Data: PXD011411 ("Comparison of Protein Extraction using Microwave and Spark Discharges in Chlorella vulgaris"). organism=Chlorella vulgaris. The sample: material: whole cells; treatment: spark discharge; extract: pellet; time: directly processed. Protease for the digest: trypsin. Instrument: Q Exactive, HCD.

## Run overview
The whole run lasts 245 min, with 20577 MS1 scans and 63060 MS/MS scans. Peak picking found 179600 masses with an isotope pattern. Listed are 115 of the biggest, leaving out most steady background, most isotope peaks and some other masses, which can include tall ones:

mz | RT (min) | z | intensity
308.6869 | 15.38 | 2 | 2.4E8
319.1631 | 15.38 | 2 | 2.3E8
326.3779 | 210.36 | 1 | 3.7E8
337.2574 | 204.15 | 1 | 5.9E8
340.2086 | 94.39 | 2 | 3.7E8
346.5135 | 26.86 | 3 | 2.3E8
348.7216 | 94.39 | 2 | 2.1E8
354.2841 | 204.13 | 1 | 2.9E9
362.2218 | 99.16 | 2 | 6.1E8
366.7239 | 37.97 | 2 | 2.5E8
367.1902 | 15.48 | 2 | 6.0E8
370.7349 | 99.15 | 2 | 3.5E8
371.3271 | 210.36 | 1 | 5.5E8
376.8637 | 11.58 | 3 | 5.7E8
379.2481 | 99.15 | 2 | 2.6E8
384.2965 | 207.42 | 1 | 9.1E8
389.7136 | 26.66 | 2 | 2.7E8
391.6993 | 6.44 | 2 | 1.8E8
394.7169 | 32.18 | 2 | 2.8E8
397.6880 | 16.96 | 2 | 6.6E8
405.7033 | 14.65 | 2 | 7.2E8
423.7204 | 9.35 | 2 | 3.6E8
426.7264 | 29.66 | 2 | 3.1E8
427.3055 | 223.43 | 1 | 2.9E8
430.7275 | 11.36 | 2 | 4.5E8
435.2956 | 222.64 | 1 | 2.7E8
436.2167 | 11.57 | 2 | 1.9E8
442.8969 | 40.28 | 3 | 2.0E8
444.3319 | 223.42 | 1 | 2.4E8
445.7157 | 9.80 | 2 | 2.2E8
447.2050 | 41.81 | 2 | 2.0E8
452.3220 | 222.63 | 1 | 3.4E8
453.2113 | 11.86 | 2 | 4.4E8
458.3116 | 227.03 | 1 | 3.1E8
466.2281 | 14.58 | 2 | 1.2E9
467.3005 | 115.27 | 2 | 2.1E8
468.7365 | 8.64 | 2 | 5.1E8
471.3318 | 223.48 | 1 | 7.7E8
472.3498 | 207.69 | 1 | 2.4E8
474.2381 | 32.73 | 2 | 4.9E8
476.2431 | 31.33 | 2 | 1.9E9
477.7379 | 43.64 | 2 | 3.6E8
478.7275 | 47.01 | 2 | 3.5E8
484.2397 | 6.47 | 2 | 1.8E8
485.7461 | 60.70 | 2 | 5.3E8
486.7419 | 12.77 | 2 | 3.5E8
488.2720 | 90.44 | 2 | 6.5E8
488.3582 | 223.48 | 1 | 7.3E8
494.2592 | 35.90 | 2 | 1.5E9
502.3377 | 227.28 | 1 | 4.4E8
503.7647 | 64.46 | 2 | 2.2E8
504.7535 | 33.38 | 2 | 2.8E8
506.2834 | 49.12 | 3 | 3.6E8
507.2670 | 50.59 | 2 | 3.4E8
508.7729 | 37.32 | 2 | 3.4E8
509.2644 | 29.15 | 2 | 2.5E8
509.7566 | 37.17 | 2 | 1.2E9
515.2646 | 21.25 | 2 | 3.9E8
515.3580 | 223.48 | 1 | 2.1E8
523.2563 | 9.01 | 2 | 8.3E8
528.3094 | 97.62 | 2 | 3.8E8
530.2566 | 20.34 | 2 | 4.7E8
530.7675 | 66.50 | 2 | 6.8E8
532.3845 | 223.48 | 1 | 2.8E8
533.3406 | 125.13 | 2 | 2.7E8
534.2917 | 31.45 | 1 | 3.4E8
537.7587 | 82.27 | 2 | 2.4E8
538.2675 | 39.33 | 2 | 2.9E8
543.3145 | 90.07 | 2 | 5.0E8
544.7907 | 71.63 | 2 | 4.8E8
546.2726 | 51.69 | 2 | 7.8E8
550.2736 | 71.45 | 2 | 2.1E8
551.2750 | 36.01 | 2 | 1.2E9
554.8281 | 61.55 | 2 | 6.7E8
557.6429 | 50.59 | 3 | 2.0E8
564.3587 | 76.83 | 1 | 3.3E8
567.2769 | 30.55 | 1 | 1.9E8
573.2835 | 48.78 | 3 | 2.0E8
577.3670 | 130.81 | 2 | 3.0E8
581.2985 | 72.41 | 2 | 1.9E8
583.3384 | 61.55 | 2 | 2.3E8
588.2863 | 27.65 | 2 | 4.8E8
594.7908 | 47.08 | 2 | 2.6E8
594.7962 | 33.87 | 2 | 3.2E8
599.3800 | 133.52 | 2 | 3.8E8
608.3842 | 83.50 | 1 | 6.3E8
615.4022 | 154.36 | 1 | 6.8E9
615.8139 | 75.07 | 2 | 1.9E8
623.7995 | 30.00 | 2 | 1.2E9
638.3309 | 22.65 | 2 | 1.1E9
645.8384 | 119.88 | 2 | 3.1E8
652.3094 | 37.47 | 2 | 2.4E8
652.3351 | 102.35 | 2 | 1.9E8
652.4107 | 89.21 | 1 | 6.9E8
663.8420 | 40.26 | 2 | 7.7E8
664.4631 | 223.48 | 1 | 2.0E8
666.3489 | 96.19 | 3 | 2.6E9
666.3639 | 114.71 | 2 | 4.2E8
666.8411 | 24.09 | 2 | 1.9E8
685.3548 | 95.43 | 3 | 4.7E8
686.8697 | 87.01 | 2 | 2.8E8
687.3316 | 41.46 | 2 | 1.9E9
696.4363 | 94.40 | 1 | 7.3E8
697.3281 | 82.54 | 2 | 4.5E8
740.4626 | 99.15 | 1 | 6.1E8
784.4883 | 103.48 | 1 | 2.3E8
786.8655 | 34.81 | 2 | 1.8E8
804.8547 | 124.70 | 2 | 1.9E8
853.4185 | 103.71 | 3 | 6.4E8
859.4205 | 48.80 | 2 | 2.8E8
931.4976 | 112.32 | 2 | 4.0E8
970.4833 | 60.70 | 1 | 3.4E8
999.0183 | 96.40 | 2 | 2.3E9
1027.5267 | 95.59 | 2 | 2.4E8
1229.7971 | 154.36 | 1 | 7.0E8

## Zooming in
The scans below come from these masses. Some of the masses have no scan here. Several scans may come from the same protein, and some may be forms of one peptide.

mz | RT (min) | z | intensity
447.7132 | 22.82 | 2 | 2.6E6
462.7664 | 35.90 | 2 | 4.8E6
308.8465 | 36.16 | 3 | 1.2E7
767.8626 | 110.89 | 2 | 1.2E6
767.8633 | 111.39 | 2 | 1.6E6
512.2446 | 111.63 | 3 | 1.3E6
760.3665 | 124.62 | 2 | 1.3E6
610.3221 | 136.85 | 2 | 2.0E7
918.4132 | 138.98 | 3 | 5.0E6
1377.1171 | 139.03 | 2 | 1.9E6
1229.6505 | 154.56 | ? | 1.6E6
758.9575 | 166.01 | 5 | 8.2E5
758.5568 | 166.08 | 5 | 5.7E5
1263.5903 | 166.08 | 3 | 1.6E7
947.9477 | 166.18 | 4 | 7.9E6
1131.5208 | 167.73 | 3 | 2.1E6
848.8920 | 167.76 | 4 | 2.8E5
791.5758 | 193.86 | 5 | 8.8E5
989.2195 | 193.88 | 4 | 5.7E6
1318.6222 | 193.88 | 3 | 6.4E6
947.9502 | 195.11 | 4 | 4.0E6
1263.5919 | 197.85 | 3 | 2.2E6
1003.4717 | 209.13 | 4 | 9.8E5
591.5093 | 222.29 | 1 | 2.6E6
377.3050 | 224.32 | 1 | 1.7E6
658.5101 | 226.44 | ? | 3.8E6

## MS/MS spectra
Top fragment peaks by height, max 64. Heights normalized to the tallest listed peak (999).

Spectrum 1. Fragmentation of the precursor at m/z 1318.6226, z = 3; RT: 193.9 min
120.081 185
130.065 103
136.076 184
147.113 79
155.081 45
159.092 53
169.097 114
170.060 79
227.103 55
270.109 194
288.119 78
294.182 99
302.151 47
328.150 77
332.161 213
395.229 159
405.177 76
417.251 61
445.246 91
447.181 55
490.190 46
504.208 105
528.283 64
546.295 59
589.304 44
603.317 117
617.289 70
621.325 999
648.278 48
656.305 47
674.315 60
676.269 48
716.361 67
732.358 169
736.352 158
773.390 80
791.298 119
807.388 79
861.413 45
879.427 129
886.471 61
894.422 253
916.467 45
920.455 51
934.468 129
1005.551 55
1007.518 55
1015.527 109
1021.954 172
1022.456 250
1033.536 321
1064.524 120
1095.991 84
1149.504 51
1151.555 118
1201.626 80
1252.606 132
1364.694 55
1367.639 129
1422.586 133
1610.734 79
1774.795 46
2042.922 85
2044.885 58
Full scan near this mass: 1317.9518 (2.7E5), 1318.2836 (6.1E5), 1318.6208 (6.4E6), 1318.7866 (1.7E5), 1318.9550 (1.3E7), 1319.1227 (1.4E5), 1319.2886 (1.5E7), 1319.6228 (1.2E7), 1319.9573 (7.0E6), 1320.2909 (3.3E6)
Assignments:
- y1 +K, 147.113
- y2 +F, 294.182
- y3 +T, 395.229
- y5 +PE, 621.325
- y6 +D, 736.352
- y7 +A, 807.388
- y8 +S, 894.422
- y10 +GL, 1064.524
- y11 +S, 1151.555
- y12 +T, 1252.606
- y13 +D, 1367.639
- y15 +GW, 1610.734
- y19^2, 1021.954
- b9, 934.468
- b10 +V, 1033.536
- b12 +PA, 1201.626
- b13 +Y, 1364.694
- y5-18, 603.317
- b10-18, 1015.527
- int(GP), 155.081
- int(PA), 169.097
- int(PE), 227.103
- int(PGD), 270.109
- int(TGE), 288.119
- int(GPF), 302.151
- int(PET), 328.150
- int(PFS), 332.161
- int(PAYL), 445.246
- int(WDTS), 490.190
- int(PFSDG), 504.208
- int(PAYLT), 546.295
- int(PGDYGW), 676.269
- F immonium, 120.081
- Y immonium, 136.076
- W immonium, 159.092
- y19^2 isotope, 1022.456
Potential peptides:
  FLGPFSDGLVPAYLTGEFPGDYGWDTSGLSADPETFK	almost certain
From: Chlorophyll a-b binding protein, chloroplastic (D9Q98_003898, A0A9D4YXW0)

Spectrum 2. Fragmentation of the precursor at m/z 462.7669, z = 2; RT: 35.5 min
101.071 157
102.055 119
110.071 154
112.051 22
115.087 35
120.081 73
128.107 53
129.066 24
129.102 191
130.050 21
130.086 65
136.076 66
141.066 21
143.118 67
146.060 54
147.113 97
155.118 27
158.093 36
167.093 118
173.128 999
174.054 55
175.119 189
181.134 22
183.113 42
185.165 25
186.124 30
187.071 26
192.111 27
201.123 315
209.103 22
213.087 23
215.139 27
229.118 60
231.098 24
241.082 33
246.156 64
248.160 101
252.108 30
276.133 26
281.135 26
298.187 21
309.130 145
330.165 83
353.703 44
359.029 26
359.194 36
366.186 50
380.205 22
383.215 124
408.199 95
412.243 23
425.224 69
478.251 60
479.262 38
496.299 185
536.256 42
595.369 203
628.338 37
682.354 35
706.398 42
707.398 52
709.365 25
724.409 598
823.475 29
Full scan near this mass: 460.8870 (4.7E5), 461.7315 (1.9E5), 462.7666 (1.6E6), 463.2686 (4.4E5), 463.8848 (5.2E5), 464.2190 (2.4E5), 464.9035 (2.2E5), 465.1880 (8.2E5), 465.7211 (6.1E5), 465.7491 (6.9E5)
Assignments:
- y1 +R, 175.119
- y2 +A, 246.156
- y3 +H, 383.215
- y4 +I, 496.299
- y5 +V, 595.369
- y5^2, 298.187
- y6 +E, 724.409
- y7 +V, 823.475
- y7^2, 412.243
- b2 +TV, 201.123
- b3 +E, 330.165
- y1-17, 158.093
- y3-17, 366.186
- y6-18, 706.398
- y6-18^2, 353.703
- b2-18, 183.113
- a2, 173.128
- int(HA), 209.103
- int(VE), 229.118
- int(EVIH), 479.262
- E immonium, 102.055
- H immonium, 110.071
Potential peptides:
  TVEVIHAR	almost certain
From: Chlorophyll a-b binding protein, chloroplastic (D9Q98_003898, A0A9D4YXW0)

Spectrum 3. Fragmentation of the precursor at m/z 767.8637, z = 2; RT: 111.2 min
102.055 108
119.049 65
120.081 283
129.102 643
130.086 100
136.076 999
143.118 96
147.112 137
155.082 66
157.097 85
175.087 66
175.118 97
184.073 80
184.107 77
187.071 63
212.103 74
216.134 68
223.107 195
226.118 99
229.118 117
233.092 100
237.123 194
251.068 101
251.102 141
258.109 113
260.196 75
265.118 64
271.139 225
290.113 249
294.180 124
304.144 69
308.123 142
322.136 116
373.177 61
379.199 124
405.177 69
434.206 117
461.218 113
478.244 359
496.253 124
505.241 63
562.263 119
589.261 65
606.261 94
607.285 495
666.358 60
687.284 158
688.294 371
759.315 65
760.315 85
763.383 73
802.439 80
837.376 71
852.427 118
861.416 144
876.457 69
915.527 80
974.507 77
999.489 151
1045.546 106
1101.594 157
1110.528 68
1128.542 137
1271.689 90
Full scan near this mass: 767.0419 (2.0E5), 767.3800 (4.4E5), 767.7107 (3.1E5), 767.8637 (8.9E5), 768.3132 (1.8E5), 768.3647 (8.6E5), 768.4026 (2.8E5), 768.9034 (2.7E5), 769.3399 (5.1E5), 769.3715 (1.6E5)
Assignments:
- y1 +K, 147.112
- y2 +F, 294.180
- y3 +W(ox), 496.253
- y5 +AV, 666.358
- y7 +GE, 852.427
- y8 +F, 999.489
- y9 +E, 1128.542
- b2 +YS, 251.102
- b3 +G, 308.123
- y1-18, 129.102
- y1-17, 130.086
- y3-18, 478.244
- y9-18, 1110.528
- b2-18, 233.092
- b3-18, 290.113
- a2, 223.107
- int(GEA), 258.109
- int(FGEA), 405.177
- E immonium, 102.055
- F immonium, 120.081
- Y immonium, 136.076
Potential peptides:
  YSGVEFGEAVW(ox)FK	highly likely
From: Chlorophyll a-b binding protein, chloroplastic (D9Q98_003898, A0A9D4YXW0)

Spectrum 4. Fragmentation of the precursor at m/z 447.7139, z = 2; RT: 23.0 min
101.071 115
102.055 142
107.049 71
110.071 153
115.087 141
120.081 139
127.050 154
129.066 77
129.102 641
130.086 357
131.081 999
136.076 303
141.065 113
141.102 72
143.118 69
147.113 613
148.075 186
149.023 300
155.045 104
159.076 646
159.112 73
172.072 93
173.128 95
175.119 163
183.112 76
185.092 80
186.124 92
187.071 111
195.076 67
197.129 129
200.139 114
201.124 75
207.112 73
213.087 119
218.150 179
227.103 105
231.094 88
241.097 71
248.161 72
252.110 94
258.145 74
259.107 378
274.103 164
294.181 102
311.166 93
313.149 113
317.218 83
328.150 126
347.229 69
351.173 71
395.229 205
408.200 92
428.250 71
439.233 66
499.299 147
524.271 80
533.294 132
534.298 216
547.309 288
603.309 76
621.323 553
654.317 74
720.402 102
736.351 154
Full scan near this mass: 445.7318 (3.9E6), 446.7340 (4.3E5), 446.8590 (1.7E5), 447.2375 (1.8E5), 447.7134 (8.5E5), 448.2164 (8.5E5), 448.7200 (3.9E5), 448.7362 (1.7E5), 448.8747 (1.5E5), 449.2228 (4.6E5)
Relative to scan 1, the neutral mass is about 3059.43 Da lighter. Shared peaks include that scan's y1, y2, y3, y5 and y6.
Assignments:
- y1 +K, 147.113
- y2 +F, 294.181
- y3 +T, 395.229
- y4 +E, 524.271
- y5 +P, 621.323
- y5^2, 311.166
- y6 +D, 736.351
- b2 +SA, 159.076
- b3 +D, 274.103
- y1-18, 129.102
- y1-17, 130.086
- y5-18, 603.309
- b2-18, 141.065
- a2, 131.081
- int(PET), 328.150
- E immonium, 102.055
- F immonium, 120.081
Potential peptides:
  SADPETFK	almost certain
From: Chlorophyll a-b binding protein, chloroplastic (D9Q98_003898, A0A9D4YXW0)

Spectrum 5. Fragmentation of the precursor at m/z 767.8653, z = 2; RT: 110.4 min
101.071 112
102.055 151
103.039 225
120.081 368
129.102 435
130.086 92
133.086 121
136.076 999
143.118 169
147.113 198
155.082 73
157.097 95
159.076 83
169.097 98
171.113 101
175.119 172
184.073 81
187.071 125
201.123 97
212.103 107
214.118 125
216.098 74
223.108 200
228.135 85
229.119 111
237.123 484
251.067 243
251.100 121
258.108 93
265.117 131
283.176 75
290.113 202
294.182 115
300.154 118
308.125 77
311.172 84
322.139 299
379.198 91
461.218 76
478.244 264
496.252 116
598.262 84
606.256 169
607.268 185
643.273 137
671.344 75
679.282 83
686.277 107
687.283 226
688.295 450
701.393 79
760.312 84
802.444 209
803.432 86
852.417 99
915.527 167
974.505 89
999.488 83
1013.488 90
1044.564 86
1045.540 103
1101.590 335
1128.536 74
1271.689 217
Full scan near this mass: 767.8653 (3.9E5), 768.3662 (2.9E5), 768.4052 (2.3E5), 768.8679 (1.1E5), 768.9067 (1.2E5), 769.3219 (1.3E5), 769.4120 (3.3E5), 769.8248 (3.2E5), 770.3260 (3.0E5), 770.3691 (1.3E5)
Same precursor as scan 3. The peaks in common include scan 3's b2, b3, y1, y2, y3, y7, y8 and y9.
Assignments:
- y1 +K, 147.113
- y2 +F, 294.182
- y3 +W(ox), 496.252
- y7, 852.417
- y8 +F, 999.488
- y9 +E, 1128.536
- b2 +YS, 251.100
- b3 +G, 308.125
- y1-18, 129.102
- y1-17, 130.086
- y3-18, 478.244
- b3-18, 290.113
- a2, 223.108
- int(GEA), 258.108
- int(EAV), 300.154
- E immonium, 102.055
- F immonium, 120.081
- Y immonium, 136.076
Potential peptides:
  YSGVEFGEAVW(ox)FK	more likely than not
From: Chlorophyll a-b binding protein, chloroplastic (D9Q98_003898, A0A9D4YXW0), if the peptide is right

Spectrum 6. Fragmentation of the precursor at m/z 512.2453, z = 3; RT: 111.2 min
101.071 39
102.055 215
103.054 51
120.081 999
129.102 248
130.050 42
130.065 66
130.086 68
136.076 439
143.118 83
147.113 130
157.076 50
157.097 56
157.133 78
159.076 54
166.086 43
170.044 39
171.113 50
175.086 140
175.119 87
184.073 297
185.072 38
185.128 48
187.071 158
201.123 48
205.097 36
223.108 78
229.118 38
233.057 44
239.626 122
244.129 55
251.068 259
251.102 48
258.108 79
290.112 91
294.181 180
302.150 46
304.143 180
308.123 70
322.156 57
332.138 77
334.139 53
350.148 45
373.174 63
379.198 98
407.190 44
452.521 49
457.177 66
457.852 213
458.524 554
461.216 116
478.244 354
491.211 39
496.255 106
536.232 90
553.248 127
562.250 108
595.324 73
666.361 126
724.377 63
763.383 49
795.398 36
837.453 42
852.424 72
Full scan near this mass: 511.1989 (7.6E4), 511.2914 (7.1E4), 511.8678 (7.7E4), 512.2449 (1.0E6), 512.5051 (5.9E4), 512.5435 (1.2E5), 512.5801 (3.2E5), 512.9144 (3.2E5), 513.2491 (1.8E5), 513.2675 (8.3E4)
Same neutral mass as scan 3, at another charge and at about the same time. The peaks in common include that scan's b2, b3, y1, y2, y3, y5 and y7.
Assignments:
- y1 +K, 147.113
- y2 +F, 294.181
- y3 +W(ox), 496.255
- y4 +V, 595.324
- y5 +A, 666.361
- y6 +E, 795.398
- y7 +G, 852.424
- b2 +YS, 251.102
- b3 +G, 308.123
- b4 +V, 407.190
- b5 +E, 536.232
- y1-18, 129.102
- y1-17, 130.086
- y3-18, 478.244
- b3-18, 290.112
- a2, 223.108
- a4, 379.198
- int(SGV), 244.129
- int(GEA), 258.108
- int(EFG), 334.139
- int(SGVE), 373.174
- E immonium, 102.055
- F immonium, 120.081
- Y immonium, 136.076
Potential peptides:
  YSGVEFGEAVW(ox)FK	highly likely
From: Chlorophyll a-b binding protein, chloroplastic (D9Q98_003898, A0A9D4YXW0)

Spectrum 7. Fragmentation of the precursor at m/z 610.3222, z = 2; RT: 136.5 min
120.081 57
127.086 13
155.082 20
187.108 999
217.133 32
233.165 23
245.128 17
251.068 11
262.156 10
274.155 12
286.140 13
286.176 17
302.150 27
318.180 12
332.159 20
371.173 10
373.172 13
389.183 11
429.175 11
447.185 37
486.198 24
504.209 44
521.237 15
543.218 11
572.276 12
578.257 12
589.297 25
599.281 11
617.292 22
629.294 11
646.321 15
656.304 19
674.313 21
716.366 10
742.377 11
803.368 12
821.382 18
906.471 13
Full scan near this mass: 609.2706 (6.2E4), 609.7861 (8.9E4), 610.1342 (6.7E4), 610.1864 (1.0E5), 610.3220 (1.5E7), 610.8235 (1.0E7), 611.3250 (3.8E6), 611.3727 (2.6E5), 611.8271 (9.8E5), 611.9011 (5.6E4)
Assignments:
- y2 +PA, 187.108
- y3 +V, 286.176
- b3 +FLG, 318.180
- b8, 821.382
- b8-18, 803.368
- a2, 233.165
- int(GP-28), 127.086
- int(GP), 155.082
- int(PF-28), 217.133
- int(PF), 245.128
- int(DGL), 286.140
- int(GPF), 302.150
- int(PFS), 332.159
- int(SDGL), 373.172
- int(GPFS), 389.183
- int(PFSD), 447.185
- int(PFSDG), 504.209
- int(PFSDGL), 617.292
- F immonium, 120.081
Potential peptides:
  FLGPFSDGLVPA	about even
From: Chlorophyll a-b binding protein, chloroplastic (D9Q98_003898, A0A9D4YXW0), if the peptide is right

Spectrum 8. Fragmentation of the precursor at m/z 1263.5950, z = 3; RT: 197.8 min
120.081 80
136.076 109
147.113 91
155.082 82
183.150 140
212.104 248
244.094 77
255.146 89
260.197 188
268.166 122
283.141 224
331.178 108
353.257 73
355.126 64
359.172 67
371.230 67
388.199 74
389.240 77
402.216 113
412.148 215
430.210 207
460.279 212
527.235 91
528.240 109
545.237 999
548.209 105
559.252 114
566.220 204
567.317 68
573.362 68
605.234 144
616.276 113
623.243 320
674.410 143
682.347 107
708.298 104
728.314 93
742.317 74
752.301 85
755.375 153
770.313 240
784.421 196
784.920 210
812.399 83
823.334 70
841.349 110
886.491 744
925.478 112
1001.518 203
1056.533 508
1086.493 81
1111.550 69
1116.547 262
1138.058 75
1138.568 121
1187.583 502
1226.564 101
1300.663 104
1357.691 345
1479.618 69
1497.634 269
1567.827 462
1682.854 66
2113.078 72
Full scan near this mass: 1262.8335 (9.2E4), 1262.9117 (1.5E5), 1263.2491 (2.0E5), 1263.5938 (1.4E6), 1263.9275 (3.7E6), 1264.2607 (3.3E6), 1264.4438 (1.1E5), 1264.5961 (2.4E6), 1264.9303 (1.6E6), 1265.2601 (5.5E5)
Assignments:
- y1 +K, 147.113
- y2 +L, 260.197
- y3 +E, 389.240
- y4 +A, 460.279
- y5 +L, 573.362
- y6 +T, 674.410
- y8 +PD, 886.491
- y9 +D, 1001.518
- y10 +D, 1116.547
- y11 +A, 1187.583
- y12 +L, 1300.663
- y13 +G, 1357.691
- y15 +PL, 1567.827
- y15^2, 784.421
- y16 +D, 1682.854
- y21^2, 1056.533
- y22^2 +Y, 1138.058
- y3-18, 371.230
- b4-17, 355.126
- b5-17, 412.148
- b7-17, 566.220
- b8-17, 623.243
- b9-17, 770.313
- b10-17, 841.349
- b16-17, 1497.634
- int(GP), 155.082
- int(GPG), 212.104
- int(QD), 244.094
- int(PLG), 268.166
- int(PGGA), 283.141
- int(PGGF), 359.172
- int(PGGFA), 430.210
- int(PGGAFD), 545.237
- int(PGGFAE), 559.252
- int(PLGLAD), 567.317
- F immonium, 120.081
- Y immonium, 136.076
- y15^2 isotope, 784.920
- y22^2 isotope, 1138.568
Potential peptides:
  ANGEGPGGFAEGQDNLYPGGAFDPLGLADDPDTLAELK	highly likely
From: Chlorophyll a-b binding protein, chloroplastic (D9Q98_003898, A0A9D4YXW0)

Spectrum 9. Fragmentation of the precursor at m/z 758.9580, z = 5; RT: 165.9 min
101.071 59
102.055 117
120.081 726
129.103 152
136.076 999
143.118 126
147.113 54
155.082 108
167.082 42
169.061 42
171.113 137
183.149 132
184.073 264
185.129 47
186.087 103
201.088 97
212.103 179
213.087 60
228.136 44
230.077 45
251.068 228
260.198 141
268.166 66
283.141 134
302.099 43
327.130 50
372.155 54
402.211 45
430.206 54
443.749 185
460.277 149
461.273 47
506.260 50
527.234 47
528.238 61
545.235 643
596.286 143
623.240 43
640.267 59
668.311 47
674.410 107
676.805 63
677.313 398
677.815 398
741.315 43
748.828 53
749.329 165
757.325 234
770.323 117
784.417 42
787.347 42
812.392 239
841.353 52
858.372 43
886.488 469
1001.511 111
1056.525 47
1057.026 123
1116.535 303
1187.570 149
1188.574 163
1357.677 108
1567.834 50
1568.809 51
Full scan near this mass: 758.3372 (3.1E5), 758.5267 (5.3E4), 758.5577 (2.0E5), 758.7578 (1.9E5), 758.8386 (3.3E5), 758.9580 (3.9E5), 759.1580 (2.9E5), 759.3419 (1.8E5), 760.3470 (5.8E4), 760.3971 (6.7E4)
Assignments:
- y1 +K, 147.113
- y2 +L, 260.198
- y4 +AE, 460.277
- y6 +TL, 674.410
- y8 +PD, 886.488
- y8^2, 443.749
- y9 +D, 1001.511
- y10 +D, 1116.535
- y11 +A, 1187.570
- y13 +GL, 1357.677
- y15 +PL, 1567.834
- y15^2, 784.417
- y21^2, 1056.525
- b2 +AN, 186.087
- b4 +GE, 372.155
- b8, 640.267
- b9 +F, 787.347
- b10 +A, 858.372
- y1-18, 129.103
- b2-17, 169.061
- b8-17, 623.240
- b9-17, 770.323
- b10-17, 841.353
- int(LG-28), 143.118
- int(GP), 155.082
- int(LG), 171.113
- int(LA), 185.129
- int(AE), 201.088
- int(GPG), 212.103
- int(DP), 213.087
- int(NL), 228.136
- int(DN), 230.077
- int(PLG), 268.166
- int(PGGA), 283.141
- int(ADD), 302.099
- int(PGGFA), 430.206
- int(PGGAFD), 545.235
- Q immonium, 101.071
- E immonium, 102.055
- F immonium, 120.081
- Y immonium, 136.076
- y21^2 isotope, 1057.026
- y11 isotope, 1188.574
Potential peptides:
  ANGEGPGGFAEGQDNLYPGGAFDPLGLADDPDTLAELK picked at isotope +2	highly likely
From: Chlorophyll a-b binding protein, chloroplastic (D9Q98_003898, A0A9D4YXW0)

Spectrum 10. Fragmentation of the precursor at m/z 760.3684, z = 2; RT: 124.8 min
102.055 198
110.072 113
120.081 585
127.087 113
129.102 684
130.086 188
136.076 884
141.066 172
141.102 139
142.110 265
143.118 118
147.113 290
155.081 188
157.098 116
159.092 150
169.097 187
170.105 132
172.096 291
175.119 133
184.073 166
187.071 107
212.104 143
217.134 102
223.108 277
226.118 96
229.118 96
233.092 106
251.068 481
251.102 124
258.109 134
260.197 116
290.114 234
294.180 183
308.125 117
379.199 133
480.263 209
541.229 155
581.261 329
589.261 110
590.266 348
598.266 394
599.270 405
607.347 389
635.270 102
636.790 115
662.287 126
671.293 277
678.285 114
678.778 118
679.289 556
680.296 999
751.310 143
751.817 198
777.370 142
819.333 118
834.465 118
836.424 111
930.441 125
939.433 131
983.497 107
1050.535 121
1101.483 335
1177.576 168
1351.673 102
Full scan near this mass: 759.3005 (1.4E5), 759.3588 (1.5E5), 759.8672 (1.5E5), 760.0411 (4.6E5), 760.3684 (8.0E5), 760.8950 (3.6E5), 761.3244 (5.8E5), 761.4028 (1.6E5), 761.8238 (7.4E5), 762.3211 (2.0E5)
Assignments:
- y1 +K, 147.113
- y2 +F, 294.180
- y3 +W, 480.263
- y7, 836.424
- y8 +F, 983.497
- b2 +YS, 251.102
- b3 +G, 308.125
- y1-18, 129.102
- y1-17, 130.086
- b2-18, 233.092
- b3-18, 290.114
- a2, 223.108
- int(GEA), 258.109
- E immonium, 102.055
- F immonium, 120.081
- Y immonium, 136.076
- W immonium, 159.092
Potential peptides:
  YSGVEFGEAVWFK picked at isotope +1	highly likely
From: Chlorophyll a-b binding protein, chloroplastic (D9Q98_003898, A0A9D4YXW0)

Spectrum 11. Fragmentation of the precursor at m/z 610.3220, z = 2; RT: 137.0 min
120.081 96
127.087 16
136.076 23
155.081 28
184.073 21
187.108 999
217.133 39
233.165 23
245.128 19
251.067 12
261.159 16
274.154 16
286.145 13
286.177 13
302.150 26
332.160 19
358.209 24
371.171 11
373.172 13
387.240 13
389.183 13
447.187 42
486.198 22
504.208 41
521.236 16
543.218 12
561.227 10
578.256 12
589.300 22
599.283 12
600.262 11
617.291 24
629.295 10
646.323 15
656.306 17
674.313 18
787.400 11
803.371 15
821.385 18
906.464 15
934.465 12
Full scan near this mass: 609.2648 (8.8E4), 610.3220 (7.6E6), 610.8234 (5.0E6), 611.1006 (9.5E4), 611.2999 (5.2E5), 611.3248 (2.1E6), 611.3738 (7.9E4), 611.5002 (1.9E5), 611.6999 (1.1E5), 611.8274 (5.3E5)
Assignments:
- y2 +PA, 187.108
- y3 +V, 286.177
- b2 +FL, 261.159
- b8, 821.385
- b9 +L, 934.465
- y8-18, 787.400
- b8-18, 803.371
- a2, 233.165
- int(GP-28), 127.087
- int(GP), 155.081
- int(PF-28), 217.133
- int(PF), 245.128
- int(GPF), 302.150
- int(PFS), 332.160
- int(SDGL), 373.172
- int(GPFS), 389.183
- int(PFSD), 447.187
- int(PFSDG), 504.208
- int(PFSDGL), 617.291
- F immonium, 120.081
Potential peptides:
  FLGPFSDGLVPA	about even
From: Chlorophyll a-b binding protein, chloroplastic (D9Q98_003898, A0A9D4YXW0), if the peptide is right

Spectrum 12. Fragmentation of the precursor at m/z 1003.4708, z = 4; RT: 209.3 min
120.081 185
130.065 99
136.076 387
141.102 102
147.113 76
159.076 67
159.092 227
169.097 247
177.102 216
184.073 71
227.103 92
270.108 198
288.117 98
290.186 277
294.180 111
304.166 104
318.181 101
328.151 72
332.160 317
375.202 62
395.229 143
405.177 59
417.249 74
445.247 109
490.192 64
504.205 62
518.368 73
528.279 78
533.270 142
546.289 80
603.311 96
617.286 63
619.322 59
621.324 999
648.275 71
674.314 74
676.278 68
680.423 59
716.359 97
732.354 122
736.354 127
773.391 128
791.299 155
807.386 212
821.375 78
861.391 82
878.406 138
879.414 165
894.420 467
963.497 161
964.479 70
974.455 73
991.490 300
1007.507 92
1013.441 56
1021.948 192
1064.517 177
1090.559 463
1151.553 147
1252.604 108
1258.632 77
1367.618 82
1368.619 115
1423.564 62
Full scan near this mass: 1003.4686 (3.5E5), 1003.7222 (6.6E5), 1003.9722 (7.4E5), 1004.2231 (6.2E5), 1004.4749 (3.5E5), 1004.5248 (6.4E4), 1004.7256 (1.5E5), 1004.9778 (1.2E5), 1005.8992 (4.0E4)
Against scan 1, the neutral mass is about 57.01 Da heavier. The peaks in common include scan 1's y6, y7, y8, y10, y11, y12, y13 and y19^2. Moved by the same mass: scan 1's b9 to 991.490, b10 to 1090.559, b12 to 1258.632.
Assignments:
- y1 +K, 147.113
- y2 +F, 294.180
- y3 +T, 395.229
- y5 +PE, 621.324
- y6 +D, 736.354
- y7 +A, 807.386
- y8 +S, 894.420
- y9 +L, 1007.507
- y10 +G, 1064.517
- y11 +S, 1151.553
- y12 +T, 1252.604
- y13 +D, 1367.618
- y19^2, 1021.948
- b2 +(cam)-FL, 318.181
- b3 +G, 375.202
- b5 +PF, 619.322
- b7 +SD, 821.375
- b8 +G, 878.406
- b9 +L, 991.490
- b10 +V, 1090.559
- b12 +PA, 1258.632
- y5-18, 603.311
- y19-17^2, 1013.441
- y25-17^2, 1368.619
- a1, 177.102
- a2, 290.186
- a9, 963.497
- int(PA-28), 141.102
- int(TG), 159.076
- int(PA), 169.097
- int(PE), 227.103
- int(PGD), 270.108
- int(TGE), 288.117
- int(PET), 328.151
- int(PFS), 332.160
- int(PAYL), 445.247
- int(WDTS), 490.192
- int(PFSDG), 504.205
- int(PAYLT), 546.289
- F immonium, 120.081
- Y immonium, 136.076
- W immonium, 159.092
Potential peptides:
  (cam)-FLGPFSDGLVPAYLTGEFPGDYGWDTSGLSADPETFK	more likely than not
From: Chlorophyll a-b binding protein, chloroplastic (D9Q98_003898, A0A9D4YXW0), if the peptide is right

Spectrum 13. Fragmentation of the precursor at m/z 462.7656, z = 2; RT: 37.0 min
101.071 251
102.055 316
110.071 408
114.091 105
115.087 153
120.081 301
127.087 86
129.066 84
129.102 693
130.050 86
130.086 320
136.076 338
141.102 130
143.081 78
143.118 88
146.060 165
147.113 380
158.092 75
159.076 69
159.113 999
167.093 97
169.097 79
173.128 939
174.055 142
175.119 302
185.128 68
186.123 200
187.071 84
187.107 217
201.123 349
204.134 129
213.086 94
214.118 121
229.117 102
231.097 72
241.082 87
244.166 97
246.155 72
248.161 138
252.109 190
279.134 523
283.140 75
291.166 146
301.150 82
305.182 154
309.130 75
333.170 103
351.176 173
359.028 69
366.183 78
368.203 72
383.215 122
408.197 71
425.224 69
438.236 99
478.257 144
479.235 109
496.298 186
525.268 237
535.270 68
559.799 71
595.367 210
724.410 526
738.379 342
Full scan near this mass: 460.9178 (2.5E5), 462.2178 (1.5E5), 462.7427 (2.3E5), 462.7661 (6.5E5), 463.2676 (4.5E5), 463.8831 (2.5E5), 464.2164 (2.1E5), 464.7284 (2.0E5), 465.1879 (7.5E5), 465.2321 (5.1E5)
The same precursor as scan 2, but 2 min later. The peaks in common include that scan's b2, y1, y2, y3, y4, y5 and y6.
Assignments:
- y1 +R, 175.119
- y2 +A, 246.155
- y3 +H, 383.215
- y4 +I, 496.298
- y5 +V, 595.367
- y6 +E, 724.410
- b2 +TV, 201.123
- y1-17, 158.092
- a2, 173.128
- E immonium, 102.055
- H immonium, 110.071
Potential peptides:
  TVEVIHAR	almost certain
From: Chlorophyll a-b binding protein, chloroplastic (D9Q98_003898, A0A9D4YXW0)

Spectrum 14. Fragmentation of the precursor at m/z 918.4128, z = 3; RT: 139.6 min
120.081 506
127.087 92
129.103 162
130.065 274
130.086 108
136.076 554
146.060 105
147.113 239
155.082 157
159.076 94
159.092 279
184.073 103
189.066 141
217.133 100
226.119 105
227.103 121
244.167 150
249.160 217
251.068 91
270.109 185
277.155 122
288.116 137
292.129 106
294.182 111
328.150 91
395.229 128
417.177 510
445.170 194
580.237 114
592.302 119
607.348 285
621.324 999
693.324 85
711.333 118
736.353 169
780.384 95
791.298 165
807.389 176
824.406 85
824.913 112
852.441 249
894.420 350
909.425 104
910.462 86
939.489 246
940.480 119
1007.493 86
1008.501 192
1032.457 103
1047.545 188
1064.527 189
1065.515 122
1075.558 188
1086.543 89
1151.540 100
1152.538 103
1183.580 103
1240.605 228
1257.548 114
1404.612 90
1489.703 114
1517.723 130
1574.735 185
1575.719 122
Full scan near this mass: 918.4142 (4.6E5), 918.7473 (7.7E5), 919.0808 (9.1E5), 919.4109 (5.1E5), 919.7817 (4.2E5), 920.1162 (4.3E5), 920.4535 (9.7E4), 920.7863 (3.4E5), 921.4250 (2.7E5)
Compared with scan 1, the neutral mass is about 1200.63 Da lighter. Recurring here: that scan's y1, y2, y3, y5, y6, y7, y8 and y10.
Assignments:
- y1 +K, 147.113
- y2 +F, 294.182
- y3 +T, 395.229
- y5 +PE, 621.324
- y6 +D, 736.353
- y7 +A, 807.389
- y8 +S, 894.420
- y10 +GL, 1064.527
- b2 +YL, 277.155
- b6, 711.333
- y1-18, 129.103
- y1-17, 130.086
- b6-18, 693.324
- a2, 249.160
- int(PG-28), 127.087
- int(PG), 155.082
- int(TG), 159.076
- int(PE), 227.103
- int(PGD), 270.109
- int(PET), 328.150
- int(FPGD), 417.177
- F immonium, 120.081
- Y immonium, 136.076
- W immonium, 159.092
Potential peptides:
  YLTGEFPGDYGWDTSGLSADPETFK	almost certain
From: Chlorophyll a-b binding protein, chloroplastic (D9Q98_003898, A0A9D4YXW0)

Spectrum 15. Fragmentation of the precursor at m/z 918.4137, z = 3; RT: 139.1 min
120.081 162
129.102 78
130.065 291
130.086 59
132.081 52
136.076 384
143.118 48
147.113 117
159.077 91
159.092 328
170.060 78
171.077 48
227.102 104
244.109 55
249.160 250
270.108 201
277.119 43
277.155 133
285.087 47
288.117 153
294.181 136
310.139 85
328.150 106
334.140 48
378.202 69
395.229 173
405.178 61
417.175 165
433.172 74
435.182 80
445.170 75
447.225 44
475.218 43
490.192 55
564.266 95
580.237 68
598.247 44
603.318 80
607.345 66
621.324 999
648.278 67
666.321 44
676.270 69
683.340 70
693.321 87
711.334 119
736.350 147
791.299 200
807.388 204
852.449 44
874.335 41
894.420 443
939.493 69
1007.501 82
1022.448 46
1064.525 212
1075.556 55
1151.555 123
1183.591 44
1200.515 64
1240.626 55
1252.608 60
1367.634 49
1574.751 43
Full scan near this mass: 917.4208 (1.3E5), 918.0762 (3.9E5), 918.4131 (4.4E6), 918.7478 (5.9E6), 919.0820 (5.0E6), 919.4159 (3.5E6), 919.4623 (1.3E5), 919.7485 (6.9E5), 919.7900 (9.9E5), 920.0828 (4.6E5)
The same precursor as scan 14. The peaks in common include that scan's y1, y2, y3, y5, y6, y7, y8 and y10.
Assignments:
- y1 +K, 147.113
- y2 +F, 294.181
- y3 +T, 395.229
- y5 +PE, 621.324
- y6 +D, 736.350
- y7 +A, 807.388
- y8 +S, 894.420
- y9 +L, 1007.501
- y10 +G, 1064.525
- y11 +S, 1151.555
- y12 +T, 1252.608
- y13 +D, 1367.634
- b2 +YL, 277.155
- b3 +T, 378.202
- b5 +GE, 564.266
- b6 +F, 711.334
- b11, 1200.515
- y1-18, 129.102
- y1-17, 130.086
- y5-18, 603.318
- b6-18, 693.321
- a2, 249.160
- a6, 683.340
- int(TG), 159.077
- int(PE), 227.102
- int(GW), 244.109
- int(PGD), 270.108
- int(EF), 277.119
- int(TGE), 288.117
- int(PET-18), 310.139
- int(PET), 328.150
- int(GEF), 334.140
- int(FPGD), 417.175
- int(PGDY), 433.172
- int(PETF), 475.218
- int(WDTS), 490.192
- int(PGDYGW), 676.270
- F immonium, 120.081
- Y immonium, 136.076
- W immonium, 159.092
Potential peptides:
  YLTGEFPGDYGWDTSGLSADPETFK	almost certain
From: Chlorophyll a-b binding protein, chloroplastic (D9Q98_003898, A0A9D4YXW0)

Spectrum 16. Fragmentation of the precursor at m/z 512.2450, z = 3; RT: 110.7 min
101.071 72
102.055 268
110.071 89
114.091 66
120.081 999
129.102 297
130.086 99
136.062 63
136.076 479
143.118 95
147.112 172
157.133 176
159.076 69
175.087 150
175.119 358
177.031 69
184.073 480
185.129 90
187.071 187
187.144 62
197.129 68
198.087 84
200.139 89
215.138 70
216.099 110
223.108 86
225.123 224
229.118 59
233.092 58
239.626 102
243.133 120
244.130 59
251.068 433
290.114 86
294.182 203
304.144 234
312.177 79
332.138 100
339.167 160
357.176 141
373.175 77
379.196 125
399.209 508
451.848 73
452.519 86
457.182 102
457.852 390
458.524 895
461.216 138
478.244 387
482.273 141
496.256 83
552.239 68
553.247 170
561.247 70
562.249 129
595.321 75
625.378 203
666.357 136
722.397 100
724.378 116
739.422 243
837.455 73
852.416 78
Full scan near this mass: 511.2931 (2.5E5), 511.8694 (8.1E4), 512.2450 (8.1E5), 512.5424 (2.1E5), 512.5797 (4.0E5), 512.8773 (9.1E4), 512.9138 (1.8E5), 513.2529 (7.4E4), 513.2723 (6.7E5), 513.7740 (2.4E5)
Same neutral mass as scan 3, at another charge. Shared peaks include that scan's y1, y2, y3, y5 and y7.
Assignments:
- y1 +K, 147.112
- y2 +F, 294.182
- y3 +W(ox), 496.256
- y4 +V, 595.321
- y5 +A, 666.357
- y7 +GE, 852.416
- y1-18, 129.102
- y1-17, 130.086
- y3-18, 478.244
- b2-18, 233.092
- b3-18, 290.114
- a2, 223.108
- int(SGV), 244.130
- int(GEAV), 357.176
- E immonium, 102.055
- F immonium, 120.081
- Y immonium, 136.076
Potential peptides:
  YSGVEFGEAVW(ox)FK	more likely than not
From: Chlorophyll a-b binding protein, chloroplastic (D9Q98_003898, A0A9D4YXW0), if the peptide is right

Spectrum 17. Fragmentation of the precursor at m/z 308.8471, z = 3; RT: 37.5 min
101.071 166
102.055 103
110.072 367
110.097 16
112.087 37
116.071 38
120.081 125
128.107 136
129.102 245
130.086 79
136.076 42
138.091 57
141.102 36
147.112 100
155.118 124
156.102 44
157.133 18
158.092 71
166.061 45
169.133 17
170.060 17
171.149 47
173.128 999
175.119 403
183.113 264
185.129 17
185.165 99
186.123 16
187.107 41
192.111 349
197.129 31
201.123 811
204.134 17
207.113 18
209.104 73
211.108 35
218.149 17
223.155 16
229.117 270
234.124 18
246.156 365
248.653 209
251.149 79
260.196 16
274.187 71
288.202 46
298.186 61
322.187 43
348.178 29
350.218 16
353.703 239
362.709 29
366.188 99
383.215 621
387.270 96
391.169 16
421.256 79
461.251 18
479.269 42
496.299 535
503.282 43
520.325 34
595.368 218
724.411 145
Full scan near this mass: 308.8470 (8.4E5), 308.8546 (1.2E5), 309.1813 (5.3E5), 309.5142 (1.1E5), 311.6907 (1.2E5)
The same neutral mass as scan 2, at another charge, but 2 min later. The peaks in common include that scan's b2, y1, y2, y3, y4, y5, y5^2 and y6.
Assignments:
- y1 +R, 175.119
- y2 +A, 246.156
- y3 +H, 383.215
- y3^2, 192.111
- y4 +I, 496.299
- y4^2, 248.653
- y5 +V, 595.368
- y5^2, 298.186
- y6 +E, 724.411
- y6^2, 362.709
- b2 +TV, 201.123
- y1-17, 158.092
- y3-17, 366.188
- y4-17, 479.269
- y6-18^2, 353.703
- b2-18, 183.113
- a2, 173.128
- int(HA), 209.104
- int(VE-18), 211.108
- int(IH-28), 223.155
- int(VE), 229.117
- int(IH), 251.149
- int(IHA), 322.187
- int(VIH), 350.218
- int(VIHA), 421.256
- E immonium, 102.055
- H immonium, 110.072
- R-17 immonium, 112.087
Potential peptides:
  TVEVIHAR	almost certain
From: Chlorophyll a-b binding protein, chloroplastic (D9Q98_003898, A0A9D4YXW0)

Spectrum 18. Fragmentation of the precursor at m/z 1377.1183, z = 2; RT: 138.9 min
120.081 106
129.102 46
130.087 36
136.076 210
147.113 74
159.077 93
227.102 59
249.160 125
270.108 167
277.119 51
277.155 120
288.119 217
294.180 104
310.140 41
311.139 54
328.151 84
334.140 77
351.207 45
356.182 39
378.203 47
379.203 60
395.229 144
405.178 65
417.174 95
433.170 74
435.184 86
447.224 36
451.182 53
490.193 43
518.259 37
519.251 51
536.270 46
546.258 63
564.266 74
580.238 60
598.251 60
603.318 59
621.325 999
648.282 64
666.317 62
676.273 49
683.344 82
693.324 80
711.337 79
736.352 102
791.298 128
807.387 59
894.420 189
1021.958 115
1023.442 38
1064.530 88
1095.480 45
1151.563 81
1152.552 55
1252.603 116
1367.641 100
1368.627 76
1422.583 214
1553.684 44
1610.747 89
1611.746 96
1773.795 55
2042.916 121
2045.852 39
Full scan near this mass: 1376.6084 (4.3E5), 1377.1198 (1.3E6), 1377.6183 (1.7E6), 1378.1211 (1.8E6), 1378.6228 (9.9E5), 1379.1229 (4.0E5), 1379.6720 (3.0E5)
Same neutral mass as scan 15, at another charge and at about the same time. The peaks in common include that scan's y5, y6, y7, y8, y10, y11, y12 and y13.
Assignments:
- y1 +K, 147.113
- y2 +F, 294.180
- y3 +T, 395.229
- y5 +PE, 621.325
- y6 +D, 736.352
- y7 +A, 807.387
- y8 +S, 894.420
- y10 +GL, 1064.530
- y11 +S, 1151.563
- y12 +T, 1252.603
- y13 +D, 1367.641
- y15 +GW, 1610.747
- y16 +Y, 1773.795
- y19 +PGD, 2042.916
- y19^2, 1021.958
- y20^2 +F, 1095.480
- b2 +YL, 277.155
- b3 +T, 378.203
- b5 +GE, 564.266
- b6 +F, 711.337
- y1-18, 129.102
- y1-17, 130.087
- y5-18, 603.318
- b5-18, 546.258
- b6-18, 693.324
- a2, 249.160
- a5, 536.270
- a6, 683.344
- parent-17^2, 1368.627
- int(TG), 159.077
- int(PE), 227.102
- int(PGD), 270.108
- int(EF), 277.119
- int(TGE), 288.119
- int(PET-18), 310.140
- int(PET), 328.151
- int(GEF), 334.140
- int(FPGD), 417.174
- int(PGDY), 433.170
- int(TGEF), 435.184
- int(WDTS), 490.193
- int(PGDYGW), 676.273
- F immonium, 120.081
- Y immonium, 136.076
- y15 isotope, 1611.746
Potential peptides:
  YLTGEFPGDYGWDTSGLSADPETFK	almost certain
From: Chlorophyll a-b binding protein, chloroplastic (D9Q98_003898, A0A9D4YXW0)

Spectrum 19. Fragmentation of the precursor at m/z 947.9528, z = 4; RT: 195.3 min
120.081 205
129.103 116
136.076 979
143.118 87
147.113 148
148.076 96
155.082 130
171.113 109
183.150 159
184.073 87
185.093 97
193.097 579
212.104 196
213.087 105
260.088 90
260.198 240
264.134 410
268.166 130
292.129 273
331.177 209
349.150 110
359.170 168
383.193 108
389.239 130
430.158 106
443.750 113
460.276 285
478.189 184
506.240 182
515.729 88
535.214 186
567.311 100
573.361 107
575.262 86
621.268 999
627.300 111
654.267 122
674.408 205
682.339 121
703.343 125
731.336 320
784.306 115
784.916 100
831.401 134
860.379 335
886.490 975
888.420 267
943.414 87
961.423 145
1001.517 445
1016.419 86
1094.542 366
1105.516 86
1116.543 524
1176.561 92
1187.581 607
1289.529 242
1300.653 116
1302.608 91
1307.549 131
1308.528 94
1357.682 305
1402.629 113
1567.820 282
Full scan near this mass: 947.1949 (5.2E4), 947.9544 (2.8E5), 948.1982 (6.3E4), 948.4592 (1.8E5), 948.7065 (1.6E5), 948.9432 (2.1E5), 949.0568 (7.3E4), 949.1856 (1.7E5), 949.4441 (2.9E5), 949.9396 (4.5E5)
The same neutral mass as scan 8, in a different charge state, but 3 min earlier. Shared peaks include scan 8's y6, y8, y9, y10, y11, y12, y13 and y15.
Assignments:
- y1 +K, 147.113
- y2 +L, 260.198
- y3 +E, 389.239
- y4 +A, 460.276
- y5 +L, 573.361
- y6 +T, 674.408
- y8 +PD, 886.490
- y8^2, 443.750
- y9 +D, 1001.517
- y10 +D, 1116.543
- y11 +A, 1187.581
- y12 +L, 1300.653
- y13 +G, 1357.682
- y15 +PL, 1567.820
- y1-18, 129.103
- int(LG-28), 143.118
- int(GP), 155.082
- int(LG), 171.113
- int(DP-28), 185.093
- int(GPG), 212.104
- int(DP), 213.087
- int(PLG), 268.166
- int(PGGF), 359.170
- int(DPLG), 383.193
- int(EGQD), 430.158
- int(PLGLAD), 567.311
- int(PDTLAE), 627.300
- F immonium, 120.081
- Y immonium, 136.076
Potential peptides:
  ANGEGPGGFAEGQDNLYPGGAFDPLGLADDPDTLAELK	highly likely
From: Chlorophyll a-b binding protein, chloroplastic (D9Q98_003898, A0A9D4YXW0)

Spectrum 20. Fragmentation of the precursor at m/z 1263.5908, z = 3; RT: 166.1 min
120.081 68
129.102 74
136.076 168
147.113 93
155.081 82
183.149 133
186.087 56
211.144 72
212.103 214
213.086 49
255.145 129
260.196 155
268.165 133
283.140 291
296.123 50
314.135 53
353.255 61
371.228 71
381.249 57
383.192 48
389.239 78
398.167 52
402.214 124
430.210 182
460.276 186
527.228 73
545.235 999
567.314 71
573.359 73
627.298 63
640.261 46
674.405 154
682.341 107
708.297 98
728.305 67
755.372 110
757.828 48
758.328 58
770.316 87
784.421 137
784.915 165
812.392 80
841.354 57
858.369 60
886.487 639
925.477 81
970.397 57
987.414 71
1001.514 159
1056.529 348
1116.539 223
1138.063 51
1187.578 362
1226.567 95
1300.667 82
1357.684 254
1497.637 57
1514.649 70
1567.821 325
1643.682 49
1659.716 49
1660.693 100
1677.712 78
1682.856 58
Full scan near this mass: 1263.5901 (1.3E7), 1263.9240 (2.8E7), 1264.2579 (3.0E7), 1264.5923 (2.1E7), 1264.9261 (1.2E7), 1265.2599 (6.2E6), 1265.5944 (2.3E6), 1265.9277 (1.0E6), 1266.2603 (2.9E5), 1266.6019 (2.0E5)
The same precursor as scan 8, but 32 min earlier. The peaks in common include scan 8's y11, y12, y13, y15, y15^2, y16, y21^2 and y22^2.
Assignments:
- y1 +K, 147.113
- y2 +L, 260.196
- y3 +E, 389.239
- y4 +A, 460.276
- y5 +L, 573.359
- y6 +T, 674.405
- y8 +PD, 886.487
- y9 +D, 1001.514
- y10 +D, 1116.539
- y11 +A, 1187.578
- y12 +L, 1300.667
- y13 +G, 1357.684
- y15 +PL, 1567.821
- y15^2, 784.421
- y16 +D, 1682.856
- y21^2, 1056.529
- y22^2 +Y, 1138.063
- b2 +AN, 186.087
- b10, 858.369
- b11 +E, 987.414
- b16, 1514.649
- b17 +Y, 1677.712
- y1-18, 129.102
- y3-18, 371.228
- b9-17, 770.316
- b10-17, 841.354
- b11-17, 970.397
- b17-18, 1659.716
- b17-17, 1660.693
- int(GP), 155.081
- int(PL-28), 183.149
- int(PL), 211.144
- int(GPG), 212.103
- int(DP), 213.086
- int(PLG), 268.165
- int(PGGA), 283.140
- int(PDT-18), 296.123
- int(PDT), 314.135
- int(PLGL), 381.249
- int(DPLG), 383.192
- int(PGGFA), 430.210
- int(PGGAFD), 545.235
- int(PLGLAD), 567.314
- int(PDTLAE), 627.298
- F immonium, 120.081
- Y immonium, 136.076
- y15^2 isotope, 784.915
Potential peptides:
  ANGEGPGGFAEGQDNLYPGGAFDPLGLADDPDTLAELK	almost certain
From: Chlorophyll a-b binding protein, chloroplastic (D9Q98_003898, A0A9D4YXW0)

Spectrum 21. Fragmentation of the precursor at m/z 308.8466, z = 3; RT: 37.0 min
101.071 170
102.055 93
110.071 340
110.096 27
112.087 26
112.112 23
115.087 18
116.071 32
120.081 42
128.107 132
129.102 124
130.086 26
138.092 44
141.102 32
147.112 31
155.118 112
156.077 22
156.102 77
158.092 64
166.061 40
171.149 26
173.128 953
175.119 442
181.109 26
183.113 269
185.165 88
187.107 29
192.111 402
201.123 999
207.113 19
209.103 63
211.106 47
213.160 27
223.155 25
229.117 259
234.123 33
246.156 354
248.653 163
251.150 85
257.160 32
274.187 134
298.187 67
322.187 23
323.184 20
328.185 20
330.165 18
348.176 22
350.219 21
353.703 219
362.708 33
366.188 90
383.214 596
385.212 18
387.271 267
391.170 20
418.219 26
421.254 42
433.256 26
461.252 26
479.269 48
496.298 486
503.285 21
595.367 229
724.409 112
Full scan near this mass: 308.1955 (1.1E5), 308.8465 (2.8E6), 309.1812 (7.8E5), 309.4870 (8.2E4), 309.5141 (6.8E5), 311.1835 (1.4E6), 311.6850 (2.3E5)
Same neutral mass as scan 2, in a different charge state, but 2 min later. Shared peaks include that scan's b3, y1, y2, y3, y4, y5, y5^2 and y6.
Assignments:
- y1 +R, 175.119
- y2 +A, 246.156
- y3 +H, 383.214
- y3^2, 192.111
- y4 +I, 496.298
- y4^2, 248.653
- y5 +V, 595.367
- y5^2, 298.187
- y6 +E, 724.409
- y6^2, 362.708
- b2 +TV, 201.123
- b3 +E, 330.165
- y1-17, 158.092
- y3-17, 366.188
- y4-17, 479.269
- y6-18^2, 353.703
- b2-18, 183.113
- a2, 173.128
- int(HA-28), 181.109
- int(VI-28), 185.165
- int(HA), 209.103
- int(VE-18), 211.106
- int(VI), 213.160
- int(IH-28), 223.155
- int(VE), 229.117
- int(IH), 251.150
- int(IHA), 322.187
- int(VEV), 328.185
- int(VIH), 350.219
- int(VIHA), 421.254
- E immonium, 102.055
- H immonium, 110.071
- R-17 immonium, 112.087
Potential peptides:
  TVEVIHAR	almost certain
From: Chlorophyll a-b binding protein, chloroplastic (D9Q98_003898, A0A9D4YXW0)

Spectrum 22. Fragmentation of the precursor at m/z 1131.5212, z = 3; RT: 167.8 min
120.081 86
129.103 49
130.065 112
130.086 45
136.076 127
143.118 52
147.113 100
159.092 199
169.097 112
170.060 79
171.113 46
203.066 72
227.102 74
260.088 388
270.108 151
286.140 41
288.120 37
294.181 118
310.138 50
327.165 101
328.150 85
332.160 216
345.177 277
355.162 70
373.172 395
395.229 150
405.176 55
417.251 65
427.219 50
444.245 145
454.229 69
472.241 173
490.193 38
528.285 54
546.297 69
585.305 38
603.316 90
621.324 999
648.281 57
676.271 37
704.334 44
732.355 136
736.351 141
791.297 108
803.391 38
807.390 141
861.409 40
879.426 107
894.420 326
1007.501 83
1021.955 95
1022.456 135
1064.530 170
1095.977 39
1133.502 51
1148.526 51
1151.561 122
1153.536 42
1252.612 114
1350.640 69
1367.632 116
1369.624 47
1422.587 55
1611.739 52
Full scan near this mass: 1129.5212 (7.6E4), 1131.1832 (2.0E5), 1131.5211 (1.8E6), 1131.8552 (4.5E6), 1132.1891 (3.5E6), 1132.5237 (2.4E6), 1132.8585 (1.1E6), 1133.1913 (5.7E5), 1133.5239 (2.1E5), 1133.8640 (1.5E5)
Compared with scan 1, this peptide measures about 561.30 Da lighter. The peaks in common include scan 1's y6, y7, y8, y10, y11, y12, y13 and y19^2. Moved by the same mass: that scan's b9 to 373.172 (b4 here), b10 to 472.241 (b5 here), b13 to 803.391 (b8 here).
Assignments:
- y1 +K, 147.113
- y2 +F, 294.181
- y3 +T, 395.229
- y5 +PE, 621.324
- y6 +D, 736.351
- y7 +A, 807.390
- y8 +S, 894.420
- y9 +L, 1007.501
- y10 +G, 1064.530
- y11 +S, 1151.561
- y12 +T, 1252.612
- y13 +D, 1367.632
- y19^2, 1021.955
- b2 +SD, 203.066
- b3 +G, 260.088
- b4 +L, 373.172
- b5 +V, 472.241
- b8 +PAY, 803.391
- y1-18, 129.103
- y1-17, 130.086
- y5-18, 603.316
- b4-18, 355.162
- b5-18, 454.229
- a4, 345.177
- a5, 444.245
- int(GL-28), 143.118
- int(PA), 169.097
- int(GL), 171.113
- int(PE), 227.102
- int(PGD), 270.108
- int(DGL), 286.140
- int(TGE), 288.120
- int(PET-18), 310.138
- int(PET), 328.150
- int(PAY), 332.160
- int(WDTS), 490.193
- int(PGDYGW), 676.271
- F immonium, 120.081
- Y immonium, 136.076
- W immonium, 159.092
- y19^2 isotope, 1022.456
Potential peptides:
  SDGLVPAYLTGEFPGDYGWDTSGLSADPETFK	almost certain
From: Chlorophyll a-b binding protein, chloroplastic (D9Q98_003898, A0A9D4YXW0)

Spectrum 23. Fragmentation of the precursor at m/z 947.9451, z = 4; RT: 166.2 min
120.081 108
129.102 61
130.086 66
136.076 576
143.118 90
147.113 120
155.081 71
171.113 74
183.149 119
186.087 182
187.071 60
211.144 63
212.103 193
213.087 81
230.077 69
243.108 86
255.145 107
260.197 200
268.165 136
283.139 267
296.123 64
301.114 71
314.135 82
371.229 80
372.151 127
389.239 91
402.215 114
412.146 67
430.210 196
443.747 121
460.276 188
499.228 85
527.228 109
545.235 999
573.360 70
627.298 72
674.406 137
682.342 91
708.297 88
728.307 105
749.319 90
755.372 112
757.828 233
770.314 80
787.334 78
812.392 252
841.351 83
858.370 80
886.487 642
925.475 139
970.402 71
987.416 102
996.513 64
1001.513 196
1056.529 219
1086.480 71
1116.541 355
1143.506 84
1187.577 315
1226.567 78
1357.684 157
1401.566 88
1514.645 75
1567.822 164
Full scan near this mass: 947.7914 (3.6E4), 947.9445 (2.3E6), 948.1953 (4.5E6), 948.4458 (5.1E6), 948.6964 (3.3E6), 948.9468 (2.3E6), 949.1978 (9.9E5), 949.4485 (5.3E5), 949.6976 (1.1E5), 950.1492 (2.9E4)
The same neutral mass as scan 20, in a different charge state and at about the same time. Shared peaks include that scan's y6, y8, y9, y10, y11, y13, y15 and y21^2.
Assignments:
- y1 +K, 147.113
- y2 +L, 260.197
- y3 +E, 389.239
- y4 +A, 460.276
- y5 +L, 573.360
- y6 +T, 674.406
- y8 +PD, 886.487
- y8^2, 443.747
- y9 +D, 1001.513
- y10 +D, 1116.541
- y11 +A, 1187.577
- y13 +GL, 1357.684
- y15 +PL, 1567.822
- y21^2, 1056.529
- b2 +AN, 186.087
- b3 +G, 243.108
- b4 +E, 372.151
- b9, 787.334
- b10 +A, 858.370
- b11 +E, 987.416
- b15, 1401.566
- b16 +L, 1514.645
- y1-18, 129.102
- y1-17, 130.086
- y3-18, 371.229
- b5-17, 412.146
- b9-17, 770.314
- b10-17, 841.351
- int(LG-28), 143.118
- int(GP), 155.081
- int(LG), 171.113
- int(PL-28), 183.149
- int(GE), 187.071
- int(PL), 211.144
- int(GPG), 212.103
- int(DP), 213.087
- int(DN), 230.077
- int(PLG), 268.165
- int(PGGA), 283.139
- int(PDT-18), 296.123
- int(NGE), 301.114
- int(PDT), 314.135
- int(PGGFA), 430.210
- int(PGGAFD), 545.235
- int(PDTLAE), 627.298
- F immonium, 120.081
- Y immonium, 136.076
Potential peptides:
  ANGEGPGGFAEGQDNLYPGGAFDPLGLADDPDTLAELK	almost certain
From: Chlorophyll a-b binding protein, chloroplastic (D9Q98_003898, A0A9D4YXW0)

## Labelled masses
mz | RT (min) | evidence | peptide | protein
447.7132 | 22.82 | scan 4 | SADPETFK | Chlorophyll a-b binding protein, chloroplastic (A0A9D4YXW0)
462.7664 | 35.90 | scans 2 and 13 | TVEVIHAR | Chlorophyll a-b binding protein, chloroplastic (A0A9D4YXW0)
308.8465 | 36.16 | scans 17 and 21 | TVEVIHAR | Chlorophyll a-b binding protein, chloroplastic (A0A9D4YXW0)
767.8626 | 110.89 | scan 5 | YSGVEFGEAVW(ox)FK (uncertain) | Chlorophyll a-b binding protein, chloroplastic (A0A9D4YXW0), if the peptide is right
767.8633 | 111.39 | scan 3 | YSGVEFGEAVW(ox)FK | Chlorophyll a-b binding protein, chloroplastic (A0A9D4YXW0)
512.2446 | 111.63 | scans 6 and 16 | YSGVEFGEAVW(ox)FK | Chlorophyll a-b binding protein, chloroplastic (A0A9D4YXW0)
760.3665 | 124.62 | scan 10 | YSGVEFGEAVWFK picked at isotope +1 | Chlorophyll a-b binding protein, chloroplastic (A0A9D4YXW0)
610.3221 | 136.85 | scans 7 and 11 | FLGPFSDGLVPA (uncertain) | Chlorophyll a-b binding protein, chloroplastic (A0A9D4YXW0), if the peptide is right
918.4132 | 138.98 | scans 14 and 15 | YLTGEFPGDYGWDTSGLSADPETFK | Chlorophyll a-b binding protein, chloroplastic (A0A9D4YXW0)
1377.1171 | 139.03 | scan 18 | YLTGEFPGDYGWDTSGLSADPETFK | Chlorophyll a-b binding protein, chloroplastic (A0A9D4YXW0)
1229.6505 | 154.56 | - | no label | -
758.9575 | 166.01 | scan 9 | ANGEGPGGFAEGQDNLYPGGAFDPLGLADDPDTLAELK picked at isotope +2 | Chlorophyll a-b binding protein, chloroplastic (A0A9D4YXW0)
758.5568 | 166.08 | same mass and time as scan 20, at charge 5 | ANGEGPGGFAEGQDNLYPGGAFDPLGLADDPDTLAELK | Chlorophyll a-b binding protein, chloroplastic (A0A9D4YXW0)
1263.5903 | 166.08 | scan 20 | ANGEGPGGFAEGQDNLYPGGAFDPLGLADDPDTLAELK | Chlorophyll a-b binding protein, chloroplastic (A0A9D4YXW0)
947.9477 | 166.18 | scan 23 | ANGEGPGGFAEGQDNLYPGGAFDPLGLADDPDTLAELK | Chlorophyll a-b binding protein, chloroplastic (A0A9D4YXW0)
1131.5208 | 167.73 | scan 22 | SDGLVPAYLTGEFPGDYGWDTSGLSADPETFK | Chlorophyll a-b binding protein, chloroplastic (A0A9D4YXW0)
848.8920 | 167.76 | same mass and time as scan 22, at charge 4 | SDGLVPAYLTGEFPGDYGWDTSGLSADPETFK | Chlorophyll a-b binding protein, chloroplastic (A0A9D4YXW0)
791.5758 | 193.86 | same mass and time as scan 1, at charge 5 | FLGPFSDGLVPAYLTGEFPGDYGWDTSGLSADPETFK | Chlorophyll a-b binding protein, chloroplastic (A0A9D4YXW0)
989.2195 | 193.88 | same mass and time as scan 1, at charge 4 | FLGPFSDGLVPAYLTGEFPGDYGWDTSGLSADPETFK | Chlorophyll a-b binding protein, chloroplastic (A0A9D4YXW0)
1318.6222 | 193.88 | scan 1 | FLGPFSDGLVPAYLTGEFPGDYGWDTSGLSADPETFK | Chlorophyll a-b binding protein, chloroplastic (A0A9D4YXW0)
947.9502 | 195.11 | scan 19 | ANGEGPGGFAEGQDNLYPGGAFDPLGLADDPDTLAELK | Chlorophyll a-b binding protein, chloroplastic (A0A9D4YXW0)
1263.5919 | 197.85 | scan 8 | ANGEGPGGFAEGQDNLYPGGAFDPLGLADDPDTLAELK | Chlorophyll a-b binding protein, chloroplastic (A0A9D4YXW0)
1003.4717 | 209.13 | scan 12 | (cam)-FLGPFSDGLVPAYLTGEFPGDYGWDTSGLSADPETFK (uncertain) | Chlorophyll a-b binding protein, chloroplastic (A0A9D4YXW0), if the peptide is right
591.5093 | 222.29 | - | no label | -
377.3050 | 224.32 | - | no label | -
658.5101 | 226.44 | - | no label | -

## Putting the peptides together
- Scans 1, 2, 3, 4, 6, 8, 9, 10, 13, 14, 15, 17, 18, 19, 20, 21, 22 and 23: 7 peptides of Chlorophyll a-b binding protein, chloroplastic (D9Q98_003898, A0A9D4YXW0). These scans cover residues 46-82, 86-93, 111-123 and 167-204 of its 257 residues. Scans 5, 7, 11, 12 and 16 may belong here too.